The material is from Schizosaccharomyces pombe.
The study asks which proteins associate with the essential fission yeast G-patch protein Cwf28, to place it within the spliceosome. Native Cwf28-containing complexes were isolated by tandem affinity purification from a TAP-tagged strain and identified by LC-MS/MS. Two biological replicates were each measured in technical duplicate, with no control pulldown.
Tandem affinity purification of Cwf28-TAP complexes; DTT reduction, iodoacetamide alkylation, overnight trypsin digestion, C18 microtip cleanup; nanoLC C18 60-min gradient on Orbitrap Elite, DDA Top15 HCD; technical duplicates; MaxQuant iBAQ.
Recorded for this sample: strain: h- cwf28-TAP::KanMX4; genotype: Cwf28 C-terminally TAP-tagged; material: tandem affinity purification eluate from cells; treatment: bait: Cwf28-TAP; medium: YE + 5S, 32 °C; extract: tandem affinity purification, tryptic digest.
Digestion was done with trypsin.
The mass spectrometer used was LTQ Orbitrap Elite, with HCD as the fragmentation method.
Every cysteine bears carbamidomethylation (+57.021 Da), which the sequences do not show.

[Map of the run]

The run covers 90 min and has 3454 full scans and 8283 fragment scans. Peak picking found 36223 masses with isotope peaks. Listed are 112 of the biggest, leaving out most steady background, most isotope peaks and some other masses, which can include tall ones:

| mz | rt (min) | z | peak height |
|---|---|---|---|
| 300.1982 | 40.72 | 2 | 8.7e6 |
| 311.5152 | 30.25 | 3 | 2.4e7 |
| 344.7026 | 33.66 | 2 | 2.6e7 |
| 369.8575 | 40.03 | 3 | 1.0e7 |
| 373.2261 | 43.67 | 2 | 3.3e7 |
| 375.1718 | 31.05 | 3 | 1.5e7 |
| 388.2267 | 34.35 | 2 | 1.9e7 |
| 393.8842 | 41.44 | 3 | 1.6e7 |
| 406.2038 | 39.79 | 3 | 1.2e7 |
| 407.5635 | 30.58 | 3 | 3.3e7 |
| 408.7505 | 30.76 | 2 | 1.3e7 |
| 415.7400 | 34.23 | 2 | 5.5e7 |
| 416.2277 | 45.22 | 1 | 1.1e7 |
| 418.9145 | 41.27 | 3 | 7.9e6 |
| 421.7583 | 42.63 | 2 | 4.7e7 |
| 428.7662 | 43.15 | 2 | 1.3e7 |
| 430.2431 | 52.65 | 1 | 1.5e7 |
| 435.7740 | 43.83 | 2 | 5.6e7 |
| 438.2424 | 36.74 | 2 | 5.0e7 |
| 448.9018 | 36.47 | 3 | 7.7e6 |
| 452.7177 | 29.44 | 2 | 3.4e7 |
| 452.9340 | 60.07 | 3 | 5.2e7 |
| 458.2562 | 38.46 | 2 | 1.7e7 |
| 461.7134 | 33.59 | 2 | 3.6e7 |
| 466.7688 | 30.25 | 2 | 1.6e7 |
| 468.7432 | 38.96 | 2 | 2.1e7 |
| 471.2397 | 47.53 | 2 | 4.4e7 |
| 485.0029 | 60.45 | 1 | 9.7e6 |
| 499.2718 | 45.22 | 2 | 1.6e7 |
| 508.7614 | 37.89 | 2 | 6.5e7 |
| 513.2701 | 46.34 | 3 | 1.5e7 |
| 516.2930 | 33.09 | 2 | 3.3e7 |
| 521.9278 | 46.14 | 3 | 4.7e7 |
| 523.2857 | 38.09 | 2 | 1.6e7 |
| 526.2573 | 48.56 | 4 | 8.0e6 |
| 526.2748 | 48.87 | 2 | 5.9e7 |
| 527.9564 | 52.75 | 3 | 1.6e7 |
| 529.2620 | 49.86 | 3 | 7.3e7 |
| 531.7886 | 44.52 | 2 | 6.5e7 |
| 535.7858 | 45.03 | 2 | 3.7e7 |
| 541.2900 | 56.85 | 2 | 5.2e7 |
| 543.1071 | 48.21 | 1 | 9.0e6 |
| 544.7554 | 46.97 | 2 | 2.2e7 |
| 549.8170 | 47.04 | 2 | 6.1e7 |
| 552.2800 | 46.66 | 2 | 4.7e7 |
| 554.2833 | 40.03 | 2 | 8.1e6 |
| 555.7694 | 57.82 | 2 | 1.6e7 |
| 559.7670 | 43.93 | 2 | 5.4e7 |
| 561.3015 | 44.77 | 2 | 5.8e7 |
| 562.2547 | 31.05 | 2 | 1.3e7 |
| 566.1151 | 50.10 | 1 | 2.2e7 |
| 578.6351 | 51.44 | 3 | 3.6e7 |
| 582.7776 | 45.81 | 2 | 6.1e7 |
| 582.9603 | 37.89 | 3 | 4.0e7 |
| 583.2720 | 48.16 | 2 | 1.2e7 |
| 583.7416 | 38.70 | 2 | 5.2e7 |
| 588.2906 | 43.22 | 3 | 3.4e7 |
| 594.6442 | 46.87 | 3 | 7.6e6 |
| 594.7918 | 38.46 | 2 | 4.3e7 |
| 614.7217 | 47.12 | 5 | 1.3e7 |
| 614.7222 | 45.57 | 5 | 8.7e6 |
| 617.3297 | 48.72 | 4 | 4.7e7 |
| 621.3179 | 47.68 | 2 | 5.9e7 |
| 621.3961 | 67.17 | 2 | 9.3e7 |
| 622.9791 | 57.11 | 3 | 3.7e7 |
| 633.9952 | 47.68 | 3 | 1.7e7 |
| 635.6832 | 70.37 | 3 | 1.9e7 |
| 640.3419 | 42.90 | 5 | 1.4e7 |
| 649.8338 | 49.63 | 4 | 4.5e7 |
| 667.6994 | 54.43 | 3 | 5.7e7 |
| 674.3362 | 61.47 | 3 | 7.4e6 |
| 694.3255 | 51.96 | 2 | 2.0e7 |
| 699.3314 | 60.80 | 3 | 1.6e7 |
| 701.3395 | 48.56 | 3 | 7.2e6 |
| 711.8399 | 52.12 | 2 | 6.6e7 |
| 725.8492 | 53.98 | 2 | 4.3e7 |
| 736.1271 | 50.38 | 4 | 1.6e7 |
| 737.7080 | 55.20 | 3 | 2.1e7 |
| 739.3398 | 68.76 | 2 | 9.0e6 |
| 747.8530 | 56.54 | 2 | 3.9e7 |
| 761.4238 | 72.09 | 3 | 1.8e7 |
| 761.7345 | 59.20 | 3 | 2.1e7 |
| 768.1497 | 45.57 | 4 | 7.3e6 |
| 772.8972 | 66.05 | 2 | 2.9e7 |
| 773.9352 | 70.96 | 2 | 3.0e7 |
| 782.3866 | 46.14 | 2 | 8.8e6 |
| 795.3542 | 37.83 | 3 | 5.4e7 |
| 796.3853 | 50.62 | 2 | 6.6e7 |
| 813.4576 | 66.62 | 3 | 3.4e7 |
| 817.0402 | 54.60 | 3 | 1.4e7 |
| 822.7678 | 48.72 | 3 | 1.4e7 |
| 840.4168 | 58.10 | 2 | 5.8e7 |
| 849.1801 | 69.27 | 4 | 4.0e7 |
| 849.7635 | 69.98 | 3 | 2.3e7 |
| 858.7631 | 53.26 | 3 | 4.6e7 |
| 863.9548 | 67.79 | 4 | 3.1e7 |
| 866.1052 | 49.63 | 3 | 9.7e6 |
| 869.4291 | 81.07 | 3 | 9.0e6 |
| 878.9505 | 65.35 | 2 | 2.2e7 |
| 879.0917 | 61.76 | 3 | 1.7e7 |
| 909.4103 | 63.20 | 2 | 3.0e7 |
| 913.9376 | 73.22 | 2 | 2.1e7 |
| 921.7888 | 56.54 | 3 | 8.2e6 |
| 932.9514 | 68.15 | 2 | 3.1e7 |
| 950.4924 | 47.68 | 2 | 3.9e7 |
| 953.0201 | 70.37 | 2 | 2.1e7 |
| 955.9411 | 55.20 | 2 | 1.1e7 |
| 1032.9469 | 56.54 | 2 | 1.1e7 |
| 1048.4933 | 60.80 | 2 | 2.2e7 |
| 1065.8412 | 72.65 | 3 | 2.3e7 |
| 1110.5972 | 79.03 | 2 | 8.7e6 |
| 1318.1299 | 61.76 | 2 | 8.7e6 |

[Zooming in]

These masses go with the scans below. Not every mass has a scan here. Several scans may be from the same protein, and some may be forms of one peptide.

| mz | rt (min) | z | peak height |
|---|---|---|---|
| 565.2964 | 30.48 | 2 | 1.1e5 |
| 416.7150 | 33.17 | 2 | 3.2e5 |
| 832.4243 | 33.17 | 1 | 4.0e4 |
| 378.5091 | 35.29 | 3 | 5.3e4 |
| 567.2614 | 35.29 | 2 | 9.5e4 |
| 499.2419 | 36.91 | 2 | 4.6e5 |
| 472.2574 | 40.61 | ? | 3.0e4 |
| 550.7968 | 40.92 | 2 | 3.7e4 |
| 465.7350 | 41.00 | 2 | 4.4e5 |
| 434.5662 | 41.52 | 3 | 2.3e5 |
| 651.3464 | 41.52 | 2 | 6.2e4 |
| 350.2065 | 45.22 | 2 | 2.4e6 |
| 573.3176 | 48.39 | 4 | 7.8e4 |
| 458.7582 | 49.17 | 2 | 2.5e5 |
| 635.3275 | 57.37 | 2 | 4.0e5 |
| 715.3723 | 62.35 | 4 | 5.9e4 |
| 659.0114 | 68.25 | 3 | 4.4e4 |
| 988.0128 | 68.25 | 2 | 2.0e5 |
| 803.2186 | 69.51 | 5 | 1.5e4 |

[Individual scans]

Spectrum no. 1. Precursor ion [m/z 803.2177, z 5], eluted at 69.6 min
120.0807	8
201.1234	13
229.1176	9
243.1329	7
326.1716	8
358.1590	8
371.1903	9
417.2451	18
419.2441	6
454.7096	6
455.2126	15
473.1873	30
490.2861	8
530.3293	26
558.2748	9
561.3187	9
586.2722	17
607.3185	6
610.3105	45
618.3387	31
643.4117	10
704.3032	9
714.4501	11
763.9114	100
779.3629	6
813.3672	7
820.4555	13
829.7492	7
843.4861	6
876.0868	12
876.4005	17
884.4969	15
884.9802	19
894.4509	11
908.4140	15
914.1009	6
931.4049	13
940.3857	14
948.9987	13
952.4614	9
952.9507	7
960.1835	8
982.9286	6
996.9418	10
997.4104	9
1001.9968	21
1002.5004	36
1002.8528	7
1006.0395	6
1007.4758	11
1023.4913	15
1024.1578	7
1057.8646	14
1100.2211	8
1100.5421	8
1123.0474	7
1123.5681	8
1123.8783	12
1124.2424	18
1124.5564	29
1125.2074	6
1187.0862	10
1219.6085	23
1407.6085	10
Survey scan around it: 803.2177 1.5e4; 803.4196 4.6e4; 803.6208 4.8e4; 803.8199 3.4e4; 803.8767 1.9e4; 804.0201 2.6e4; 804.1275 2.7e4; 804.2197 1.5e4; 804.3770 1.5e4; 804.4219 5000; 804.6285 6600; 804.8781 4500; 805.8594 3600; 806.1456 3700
Peak labels:
417.2451 → y3
530.3293 → y4
643.4117 → y5
714.4501 → y6
843.4861 → y7
763.9114 → y13(2+)
820.4555 → y14(2+)
884.4969 → y15(2+)
948.9987 → y16(2+)
607.3185 → b5
779.3629 → b7
908.4140 → b8
454.7096 → b8(2+)
1007.4758 → b9
952.4614 → b16(2+)
1001.9968 → b17(2+)
1123.0474 → b19(2+)
1187.0862 → b20(2+)
1024.1578 → b26(3+)
1100.2211 → b28(3+)
1123.8783 → b29(3+)
358.1590 → int(EVE)
371.1903 → int(IEQ)
473.1873 → int(DEVE)
1002.5004 → b17(2+) M+1
Matches:
1. HLENLGDEVEQDWKPLVIEQIPTRDDVEAILLER 90%

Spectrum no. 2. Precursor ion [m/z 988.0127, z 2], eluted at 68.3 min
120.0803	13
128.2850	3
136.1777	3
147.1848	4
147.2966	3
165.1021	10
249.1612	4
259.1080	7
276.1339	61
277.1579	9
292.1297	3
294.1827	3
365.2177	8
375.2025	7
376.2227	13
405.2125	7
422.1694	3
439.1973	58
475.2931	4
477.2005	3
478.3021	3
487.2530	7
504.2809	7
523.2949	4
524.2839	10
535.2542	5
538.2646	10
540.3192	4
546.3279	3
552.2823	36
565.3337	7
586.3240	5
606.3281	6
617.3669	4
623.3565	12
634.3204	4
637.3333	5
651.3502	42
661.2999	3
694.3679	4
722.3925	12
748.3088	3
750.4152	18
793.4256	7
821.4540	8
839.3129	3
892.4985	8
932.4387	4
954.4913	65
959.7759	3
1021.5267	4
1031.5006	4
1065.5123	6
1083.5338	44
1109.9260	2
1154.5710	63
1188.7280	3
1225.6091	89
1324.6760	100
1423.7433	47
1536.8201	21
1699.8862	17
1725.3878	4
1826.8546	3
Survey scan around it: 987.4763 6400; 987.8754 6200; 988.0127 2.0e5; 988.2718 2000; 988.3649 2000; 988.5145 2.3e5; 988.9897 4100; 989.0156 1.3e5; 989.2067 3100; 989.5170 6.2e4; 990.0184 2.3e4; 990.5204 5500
Peak labels:
294.1827 → y2
365.2177 → y3
478.3021 → y4
565.3337 → y5
954.4913 → y8
1083.5338 → y9
1154.5710 → y10
1225.6091 → y11
1324.6760 → y12
1423.7433 → y13
1536.8201 → y14
1699.8862 → y15
276.1339 → b2
439.1973 → b3
552.2823 → b4
651.3502 → b5
750.4152 → b6
821.4540 → b7
892.4985 → b8
1021.5267 → b9
259.1080 → b2-17
422.1694 → b3-17
535.2542 → b4-17
634.3204 → b5-17
524.2839 → a4
623.3565 → a5
292.1297 → int(QY)
376.2227 → int(YLV)
405.2125 → int(QYL)
475.2931 → int(YLVV)
477.2005 → int(PYES)
504.2809 → int(QYLV)
120.0803 → Imm-F
Matches:
1. FQYLVVAAEPYESIAFK 99%

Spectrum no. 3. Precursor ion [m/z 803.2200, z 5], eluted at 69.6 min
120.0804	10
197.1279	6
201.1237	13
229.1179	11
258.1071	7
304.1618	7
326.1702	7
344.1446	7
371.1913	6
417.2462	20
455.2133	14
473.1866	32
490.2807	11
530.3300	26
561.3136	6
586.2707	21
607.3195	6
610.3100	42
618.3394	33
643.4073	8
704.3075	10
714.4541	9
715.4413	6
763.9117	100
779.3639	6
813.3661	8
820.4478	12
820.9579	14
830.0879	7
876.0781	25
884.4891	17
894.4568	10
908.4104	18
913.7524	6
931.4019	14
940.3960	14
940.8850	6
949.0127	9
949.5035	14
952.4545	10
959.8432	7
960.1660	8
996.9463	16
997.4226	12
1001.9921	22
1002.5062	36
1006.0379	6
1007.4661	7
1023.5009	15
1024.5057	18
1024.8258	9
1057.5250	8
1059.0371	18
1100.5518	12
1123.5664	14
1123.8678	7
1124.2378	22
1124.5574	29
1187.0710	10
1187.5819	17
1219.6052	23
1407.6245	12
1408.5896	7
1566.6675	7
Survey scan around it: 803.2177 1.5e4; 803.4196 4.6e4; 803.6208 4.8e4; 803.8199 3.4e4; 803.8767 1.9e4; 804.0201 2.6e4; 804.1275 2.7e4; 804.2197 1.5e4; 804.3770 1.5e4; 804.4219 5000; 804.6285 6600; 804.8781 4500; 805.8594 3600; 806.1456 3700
The same precursor as scan 1 and at about the same time. Recurring here: that scan's y3, y4, y5, y6, y13(2+), y14(2+), y15(2+) and y16(2+).
Peak labels:
304.1618 → y2
417.2462 → y3
530.3300 → y4
643.4073 → y5
714.4541 → y6
763.9117 → y13(2+)
820.4478 → y14(2+)
884.4891 → y15(2+)
949.0127 → y16(2+)
607.3195 → b5
779.3639 → b7
908.4104 → b8
1007.4661 → b9
952.4545 → b16(2+)
1001.9921 → b17(2+)
1187.0710 → b20(2+)
344.1446 → int(DEV)
371.1913 → int(IEQ)
473.1866 → int(DEVE)
1187.5819 → b20(2+) M+1
Matches:
1. HLENLGDEVEQDWKPLVIEQIPTRDDVEAILLER 90%

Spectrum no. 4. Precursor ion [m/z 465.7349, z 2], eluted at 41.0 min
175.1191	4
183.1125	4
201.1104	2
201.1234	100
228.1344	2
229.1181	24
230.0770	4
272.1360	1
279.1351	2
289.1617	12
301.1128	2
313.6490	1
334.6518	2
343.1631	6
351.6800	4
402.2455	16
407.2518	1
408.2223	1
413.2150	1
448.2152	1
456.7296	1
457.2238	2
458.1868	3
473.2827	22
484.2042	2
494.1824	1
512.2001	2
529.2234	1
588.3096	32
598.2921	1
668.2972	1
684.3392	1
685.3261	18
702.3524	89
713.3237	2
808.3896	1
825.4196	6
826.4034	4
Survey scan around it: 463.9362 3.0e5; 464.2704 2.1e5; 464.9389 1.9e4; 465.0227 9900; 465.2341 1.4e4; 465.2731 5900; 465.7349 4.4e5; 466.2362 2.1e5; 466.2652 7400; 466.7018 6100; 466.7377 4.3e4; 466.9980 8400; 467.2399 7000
Peak labels:
175.1191 → y1
289.1617 → y2
402.2455 → y3
473.2827 → y4
588.3096 → y5
702.3524 → y6
351.6800 → y6(2+)
408.2223 → y7(2+)
229.1181 → b2
343.1631 → b3
458.1868 → b4
529.2234 → b5
272.1360 → y2-17
684.3392 → y6-18
685.3261 → y6-17
512.2001 → b5-17
201.1234 → a2
456.7296 → parent-18(2+)
457.2238 → parent-17(2+)
228.1344 → int(LN)
230.0770 → int(ND)
301.1128 → int(NDA)
Matches:
1. DLNDAINR 99%

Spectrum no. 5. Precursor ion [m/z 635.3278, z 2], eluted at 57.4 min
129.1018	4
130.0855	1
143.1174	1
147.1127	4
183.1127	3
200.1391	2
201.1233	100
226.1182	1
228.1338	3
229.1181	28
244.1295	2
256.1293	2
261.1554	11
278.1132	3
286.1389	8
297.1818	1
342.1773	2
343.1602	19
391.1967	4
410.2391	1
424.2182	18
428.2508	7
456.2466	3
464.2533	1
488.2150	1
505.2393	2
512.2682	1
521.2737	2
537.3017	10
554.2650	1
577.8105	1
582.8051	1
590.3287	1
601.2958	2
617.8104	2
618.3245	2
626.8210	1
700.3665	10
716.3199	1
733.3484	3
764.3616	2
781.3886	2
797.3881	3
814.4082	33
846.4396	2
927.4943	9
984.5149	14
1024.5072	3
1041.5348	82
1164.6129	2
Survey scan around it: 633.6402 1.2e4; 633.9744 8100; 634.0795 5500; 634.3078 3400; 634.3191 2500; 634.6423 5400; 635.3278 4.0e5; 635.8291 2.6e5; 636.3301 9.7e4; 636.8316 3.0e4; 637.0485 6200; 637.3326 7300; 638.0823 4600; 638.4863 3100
Peak labels:
147.1127 → y1
261.1554 → y2
424.2182 → y3
537.3017 → y4
700.3665 → y5
814.4082 → y6
927.4943 → y7
464.2533 → y7(2+)
984.5149 → y8
1041.5348 → y9
521.2737 → y9(2+)
577.8105 → y10(2+)
229.1181 → b2
286.1389 → b3
343.1602 → b4
456.2466 → b5
733.3484 → b7
846.4396 → b8
129.1018 → y1-18
130.0855 → y1-17
244.1295 → y2-17
342.1773 → y5-17(2+)
797.3881 → y6-17
1024.5072 → y9-17
716.3199 → b7-17
201.1233 → a2
428.2508 → a5
626.8210 → parent-17(2+)
200.1391 → int(IN-28)
228.1338 → int(IN)
278.1132 → int(NY)
391.1967 → int(INY)
Matches:
1. DLGGINYLYNK 99%

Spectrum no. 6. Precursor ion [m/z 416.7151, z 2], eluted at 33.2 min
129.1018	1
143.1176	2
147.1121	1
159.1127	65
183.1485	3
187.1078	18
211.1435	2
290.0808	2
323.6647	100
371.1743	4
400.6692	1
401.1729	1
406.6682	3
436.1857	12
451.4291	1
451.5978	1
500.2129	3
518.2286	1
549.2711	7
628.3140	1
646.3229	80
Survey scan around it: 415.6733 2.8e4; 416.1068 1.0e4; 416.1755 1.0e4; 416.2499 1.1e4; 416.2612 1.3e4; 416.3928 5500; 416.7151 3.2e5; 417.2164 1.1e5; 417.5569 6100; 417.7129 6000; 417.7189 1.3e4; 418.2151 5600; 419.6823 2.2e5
Peak labels:
147.1121 → y1
436.1857 → y3
549.2711 → y4
646.3229 → y5
323.6647 → y5(2+)
187.1078 → b2
129.1018 → y1-18
628.3140 → y5-18
159.1127 → a2
183.1485 → int(PI-28)
211.1435 → int(PI)
290.0808 → int(CE)
371.1743 → int(PIC)
Matches:
1. SVPICEK 95%

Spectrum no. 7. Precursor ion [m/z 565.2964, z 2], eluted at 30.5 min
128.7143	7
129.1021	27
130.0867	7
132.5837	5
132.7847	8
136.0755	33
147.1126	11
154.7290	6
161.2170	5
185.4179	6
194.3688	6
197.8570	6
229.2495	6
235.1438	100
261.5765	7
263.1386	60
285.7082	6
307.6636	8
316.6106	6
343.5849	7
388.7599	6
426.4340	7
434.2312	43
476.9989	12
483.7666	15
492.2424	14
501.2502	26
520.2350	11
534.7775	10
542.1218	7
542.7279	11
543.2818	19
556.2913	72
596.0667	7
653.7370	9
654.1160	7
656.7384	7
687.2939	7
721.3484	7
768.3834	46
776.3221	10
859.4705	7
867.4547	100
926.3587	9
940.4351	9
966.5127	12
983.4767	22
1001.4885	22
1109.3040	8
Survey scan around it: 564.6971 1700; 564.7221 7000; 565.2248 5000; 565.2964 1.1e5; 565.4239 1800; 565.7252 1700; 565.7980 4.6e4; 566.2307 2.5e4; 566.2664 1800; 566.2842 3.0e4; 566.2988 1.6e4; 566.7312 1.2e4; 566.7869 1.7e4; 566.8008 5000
Peak labels:
147.1126 → y1
768.3834 → y7
867.4547 → y8
434.2312 → y8(2+)
966.5127 → y9
483.7666 → y9(2+)
263.1386 → b2
983.4767 → b9
492.2424 → b9(2+)
129.1021 → y1-18
130.0867 → y1-17
235.1438 → a2
556.2913 → parent-18(2+)
136.0755 → Imm-Y
Matches:
1. YVVGSKPTEK with a sodium ion in place of a proton (+21.982 Da) (unlocalised) 40%

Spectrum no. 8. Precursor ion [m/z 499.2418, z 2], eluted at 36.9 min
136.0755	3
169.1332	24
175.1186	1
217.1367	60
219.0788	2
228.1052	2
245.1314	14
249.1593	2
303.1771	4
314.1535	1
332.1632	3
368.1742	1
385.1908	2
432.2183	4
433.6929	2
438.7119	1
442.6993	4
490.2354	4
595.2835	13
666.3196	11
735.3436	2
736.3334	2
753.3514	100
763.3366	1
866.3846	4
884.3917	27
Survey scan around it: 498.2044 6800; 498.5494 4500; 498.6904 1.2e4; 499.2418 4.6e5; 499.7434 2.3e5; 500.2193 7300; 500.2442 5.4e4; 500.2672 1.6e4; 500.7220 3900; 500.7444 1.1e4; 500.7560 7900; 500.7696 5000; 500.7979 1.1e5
Peak labels:
175.1186 → y1
303.1771 → y2
432.2183 → y3
595.2835 → y4
666.3196 → y5
753.3514 → y6
884.3917 → y7
442.6993 → y7(2+)
245.1314 → b2
332.1632 → b3
735.3436 → y6-18
368.1742 → y6-18(2+)
866.3846 → y7-18
433.6929 → y7-18(2+)
314.1535 → b3-18
385.1908 → b4-18
217.1367 → a2
490.2354 → parent-18(2+)
219.0788 → int(MS)
136.0755 → Imm-Y
Matches:
1. IMSAYEQR 99%

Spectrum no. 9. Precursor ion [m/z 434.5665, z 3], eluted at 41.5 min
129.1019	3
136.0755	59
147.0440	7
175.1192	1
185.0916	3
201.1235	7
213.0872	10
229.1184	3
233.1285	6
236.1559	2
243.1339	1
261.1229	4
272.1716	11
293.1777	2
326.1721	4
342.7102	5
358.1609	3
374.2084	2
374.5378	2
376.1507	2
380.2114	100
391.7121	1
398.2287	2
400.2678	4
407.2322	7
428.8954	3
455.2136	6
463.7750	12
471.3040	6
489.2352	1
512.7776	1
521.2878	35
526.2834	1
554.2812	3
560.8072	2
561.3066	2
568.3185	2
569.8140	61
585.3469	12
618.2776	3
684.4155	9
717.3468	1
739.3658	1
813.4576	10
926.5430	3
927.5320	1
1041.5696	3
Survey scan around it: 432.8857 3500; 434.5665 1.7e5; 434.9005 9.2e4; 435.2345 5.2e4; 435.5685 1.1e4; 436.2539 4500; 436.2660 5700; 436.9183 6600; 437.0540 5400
Peak labels:
175.1192 → y1
272.1716 → y2
400.2678 → y3
471.3040 → y4
236.1559 → y4(2+)
585.3469 → y5
293.1777 → y5(2+)
684.4155 → y6
342.7102 → y6(2+)
813.4576 → y7
407.2322 → y7(2+)
926.5430 → y8
463.7750 → y8(2+)
1041.5696 → y9
521.2878 → y9(2+)
569.8140 → y10(2+)
380.2114 → y10(3+)
261.1229 → b2
376.1507 → b3
489.2352 → b4
618.2776 → b5
717.3468 → b6
568.3185 → y5-17
398.2287 → y7-18(2+)
512.7776 → y9-17(2+)
560.8072 → y10-18(2+)
561.3066 → y10-17(2+)
233.1285 → a2
428.8954 → parent-17(3+)
185.0916 → int(PD-28)
201.1235 → int(DI-28)
213.0872 → int(PD)
229.1184 → int(DI)
243.1339 → int(IE)
326.1721 → int(PDI)
358.1609 → int(DIE)
455.2136 → int(PDIE)
554.2812 → int(PDIEV)
136.0755 → Imm-Y
Matches:
1. YPDIEVNAKPR 99%

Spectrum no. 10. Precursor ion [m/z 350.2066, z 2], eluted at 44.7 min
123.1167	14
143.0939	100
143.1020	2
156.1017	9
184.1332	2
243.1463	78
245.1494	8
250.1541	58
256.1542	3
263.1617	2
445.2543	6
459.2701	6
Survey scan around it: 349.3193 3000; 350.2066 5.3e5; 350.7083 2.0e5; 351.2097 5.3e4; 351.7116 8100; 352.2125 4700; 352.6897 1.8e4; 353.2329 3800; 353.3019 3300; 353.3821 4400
Peak labels: none
Matches: no confident match

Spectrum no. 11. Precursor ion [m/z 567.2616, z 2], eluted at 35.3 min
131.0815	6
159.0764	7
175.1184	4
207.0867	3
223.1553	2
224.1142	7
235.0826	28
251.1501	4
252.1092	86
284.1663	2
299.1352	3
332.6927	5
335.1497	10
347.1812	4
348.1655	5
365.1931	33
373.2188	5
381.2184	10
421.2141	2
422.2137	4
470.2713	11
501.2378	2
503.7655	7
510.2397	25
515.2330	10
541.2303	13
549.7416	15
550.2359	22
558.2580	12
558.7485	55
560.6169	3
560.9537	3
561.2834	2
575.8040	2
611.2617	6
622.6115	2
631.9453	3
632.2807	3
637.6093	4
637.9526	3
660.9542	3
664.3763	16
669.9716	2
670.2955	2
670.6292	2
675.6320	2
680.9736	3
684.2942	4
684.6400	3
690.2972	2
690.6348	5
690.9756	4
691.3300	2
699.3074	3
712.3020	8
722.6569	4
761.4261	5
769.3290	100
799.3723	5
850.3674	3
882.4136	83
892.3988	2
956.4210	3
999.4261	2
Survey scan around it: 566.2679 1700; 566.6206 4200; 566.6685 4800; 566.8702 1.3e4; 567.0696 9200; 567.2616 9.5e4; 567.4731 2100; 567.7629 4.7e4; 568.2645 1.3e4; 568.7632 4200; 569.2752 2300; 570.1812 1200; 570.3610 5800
Peak labels:
175.1184 → y1
335.1497 → y2
611.2617 → y4
712.3020 → y5
769.3290 → y6
882.4136 → y7
510.2397 → y8(2+)
252.1092 → b2
365.1931 → b3
422.2137 → b4
799.3723 → b7
501.2378 → y8-18(2+)
235.0826 → b2-17
347.1812 → b3-18
348.1655 → b3-17
224.1142 → a2
558.2580 → parent-18(2+)
558.7485 → parent-17(2+)
131.0815 → int(GT-28)
159.0764 → int(GT)
223.1553 → int(HL-28)
251.1501 → int(HL)
Matches:
1. NHLGTFECR 99%

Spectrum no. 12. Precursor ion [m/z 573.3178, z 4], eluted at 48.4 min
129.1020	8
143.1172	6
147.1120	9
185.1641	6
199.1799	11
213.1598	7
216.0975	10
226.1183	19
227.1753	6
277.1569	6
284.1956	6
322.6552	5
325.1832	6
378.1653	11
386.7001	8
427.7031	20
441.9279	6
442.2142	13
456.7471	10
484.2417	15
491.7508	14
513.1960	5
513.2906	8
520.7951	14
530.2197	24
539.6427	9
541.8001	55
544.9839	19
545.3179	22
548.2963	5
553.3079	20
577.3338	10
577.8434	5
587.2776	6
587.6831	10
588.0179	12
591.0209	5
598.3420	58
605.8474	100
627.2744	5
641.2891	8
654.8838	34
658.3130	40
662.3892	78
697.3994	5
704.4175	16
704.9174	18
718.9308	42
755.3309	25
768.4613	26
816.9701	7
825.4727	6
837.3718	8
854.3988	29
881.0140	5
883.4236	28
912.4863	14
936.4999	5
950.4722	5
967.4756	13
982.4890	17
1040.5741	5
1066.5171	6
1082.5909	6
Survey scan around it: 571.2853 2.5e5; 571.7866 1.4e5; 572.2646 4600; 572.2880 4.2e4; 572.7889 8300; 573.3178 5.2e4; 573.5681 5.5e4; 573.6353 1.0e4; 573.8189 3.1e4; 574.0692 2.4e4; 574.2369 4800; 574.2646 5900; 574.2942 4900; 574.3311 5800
Peak labels:
147.1120 → y1
697.3994 → y6
912.4863 → y8
456.7471 → y8(2+)
513.2906 → y9(2+)
1082.5909 → y10
541.8001 → y10(2+)
598.3420 → y11(2+)
654.8838 → y12(2+)
704.4175 → y13(2+)
816.9701 → y15(2+)
544.9839 → y15(3+)
587.2776 → b5
658.3130 → b6
883.4236 → b8
442.2142 → b8(2+)
982.4890 → b9
491.7508 → b9(2+)
548.2963 → b10(2+)
129.1020 → y1-18
641.2891 → b6-17
284.1956 → int(LLG)
325.1832 → int(PQV)
545.3179 → y15(3+) M+1
704.9174 → y13(2+) M+1
Matches:
1. KSQENAPQVLLGISQSHVQVK 99%

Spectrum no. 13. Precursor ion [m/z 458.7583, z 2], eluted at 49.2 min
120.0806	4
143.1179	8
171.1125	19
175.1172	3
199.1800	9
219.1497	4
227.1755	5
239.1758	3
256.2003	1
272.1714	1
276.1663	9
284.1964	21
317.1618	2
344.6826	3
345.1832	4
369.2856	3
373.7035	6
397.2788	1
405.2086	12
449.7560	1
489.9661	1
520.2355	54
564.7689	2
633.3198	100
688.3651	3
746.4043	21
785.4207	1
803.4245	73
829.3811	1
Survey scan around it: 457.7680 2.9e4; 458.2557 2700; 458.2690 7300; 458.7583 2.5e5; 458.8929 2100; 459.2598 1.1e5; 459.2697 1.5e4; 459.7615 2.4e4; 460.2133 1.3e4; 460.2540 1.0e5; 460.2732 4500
Peak labels:
175.1172 → y1
276.1663 → y2
405.2086 → y3
520.2355 → y4
633.3198 → y5
317.1618 → y5(2+)
746.4043 → y6
373.7035 → y6(2+)
803.4245 → y7
171.1125 → b2
284.1964 → b3
397.2788 → b4
785.4207 → y7-18
143.1179 → a2
256.2003 → a3
369.2856 → a4
449.7560 → parent-18(2+)
199.1800 → int(IL-28)
227.1755 → int(IL)
Matches:
1. LGILDETR 99%

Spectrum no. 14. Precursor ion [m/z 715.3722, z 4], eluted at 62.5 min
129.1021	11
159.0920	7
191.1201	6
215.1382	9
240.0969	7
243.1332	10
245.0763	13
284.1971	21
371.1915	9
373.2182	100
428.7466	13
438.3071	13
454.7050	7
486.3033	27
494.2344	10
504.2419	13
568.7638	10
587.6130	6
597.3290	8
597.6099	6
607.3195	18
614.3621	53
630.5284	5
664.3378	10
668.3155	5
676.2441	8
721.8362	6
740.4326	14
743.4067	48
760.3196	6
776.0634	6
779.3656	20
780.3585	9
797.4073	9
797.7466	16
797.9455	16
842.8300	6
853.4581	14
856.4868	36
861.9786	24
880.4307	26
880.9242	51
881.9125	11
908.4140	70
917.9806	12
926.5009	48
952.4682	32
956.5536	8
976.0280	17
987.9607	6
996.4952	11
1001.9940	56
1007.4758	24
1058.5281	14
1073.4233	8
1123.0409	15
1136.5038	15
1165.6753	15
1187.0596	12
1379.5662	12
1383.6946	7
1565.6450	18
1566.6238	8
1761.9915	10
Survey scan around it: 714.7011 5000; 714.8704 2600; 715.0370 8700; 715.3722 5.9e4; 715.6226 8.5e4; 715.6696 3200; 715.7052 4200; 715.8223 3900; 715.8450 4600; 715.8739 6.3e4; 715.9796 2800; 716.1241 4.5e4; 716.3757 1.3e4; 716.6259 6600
Against scan 1, the neutral mass is about 1153.59 Da lighter. Shared peaks include scan 1's b5, b7, b8, b8(2+), b9, b16(2+), b17(2+) and b19(2+).
Peak labels:
373.2182 → y3
486.3033 → y4
614.3621 → y5
743.4067 → y6
856.4868 → y7
428.7466 → y7(2+)
1165.6753 → y10
740.4326 → y12(2+)
797.9455 → y13(2+)
861.9786 → y14(2+)
926.5009 → y15(2+)
976.0280 → y16(2+)
494.2344 → b4
607.3195 → b5
664.3378 → b6
779.3656 → b7
908.4140 → b8
454.7050 → b8(2+)
1007.4758 → b9
504.2419 → b9(2+)
1136.5038 → b10
568.7638 → b10(2+)
597.6099 → b15(3+)
952.4682 → b16(2+)
1001.9940 → b17(2+)
1058.5281 → b18(2+)
1123.0409 → b19(2+)
597.3290 → y5-17
853.4581 → y14-17(2+)
917.9806 → y15-17(2+)
215.1382 → int(LE-28)
243.1332 → int(LE)
245.0763 → int(DE)
371.1915 → int(IEQ)
438.3071 → int(KPLV)
159.0920 → Imm-W
Matches:
1. HLENLGDEVEQDWKPLVIEQIPTR 99%

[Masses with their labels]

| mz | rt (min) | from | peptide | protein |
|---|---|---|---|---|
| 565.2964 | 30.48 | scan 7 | YVVGSKPTEK with a sodium ion in place of a proton (+21.982 Da); the site is not settled (only a guess) | cwf12, if the peptide is right |
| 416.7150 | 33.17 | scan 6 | SVPICEK | cwf12 |
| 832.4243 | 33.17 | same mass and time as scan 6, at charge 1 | SVPICEK | cwf12 |
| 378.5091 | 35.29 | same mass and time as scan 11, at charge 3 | NHLGTFECR | sap62 |
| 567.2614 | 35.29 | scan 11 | NHLGTFECR | sap62 |
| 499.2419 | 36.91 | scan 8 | IMSAYEQR | sap62 |
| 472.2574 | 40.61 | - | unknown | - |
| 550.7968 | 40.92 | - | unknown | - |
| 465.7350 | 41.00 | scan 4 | DLNDAINR | cwf12 |
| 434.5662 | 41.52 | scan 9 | YPDIEVNAKPR | sap62 |
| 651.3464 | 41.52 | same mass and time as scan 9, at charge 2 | YPDIEVNAKPR | sap62 |
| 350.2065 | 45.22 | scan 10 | unknown | - |
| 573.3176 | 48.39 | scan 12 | KSQENAPQVLLGISQSHVQVK | sap62 |
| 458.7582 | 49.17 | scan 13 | LGILDETR | rps901 |
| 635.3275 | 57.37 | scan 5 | DLGGINYLYNK | cwf12 |
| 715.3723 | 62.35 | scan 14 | HLENLGDEVEQDWKPLVIEQIPTR | cwf12 |
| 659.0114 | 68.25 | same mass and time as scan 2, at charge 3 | FQYLVVAAEPYESIAFK | sap62 |
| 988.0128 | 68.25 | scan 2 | FQYLVVAAEPYESIAFK | sap62 |
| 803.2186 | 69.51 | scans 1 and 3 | HLENLGDEVEQDWKPLVIEQIPTRDDVEAILLER | cwf12 |

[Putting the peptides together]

- Scans 1, 3, 4, 5, 6 and 14: 5 peptides of Pre-mRNA-splicing factor cwf12 (cwf12, O74370). These scans cover residues 25-31, 59-66, 80-90 and 174-207 of its 217 residues. Scan 7 may belong here too.
- Scans 2, 8, 9, 11 and 12: 5 peptides of Pre-mRNA-splicing factor sap62 (sap62, Q9P7L8). These scans cover residues 49-57, 92-112, 144-154, 157-164 and 172-188 of its 217 residues.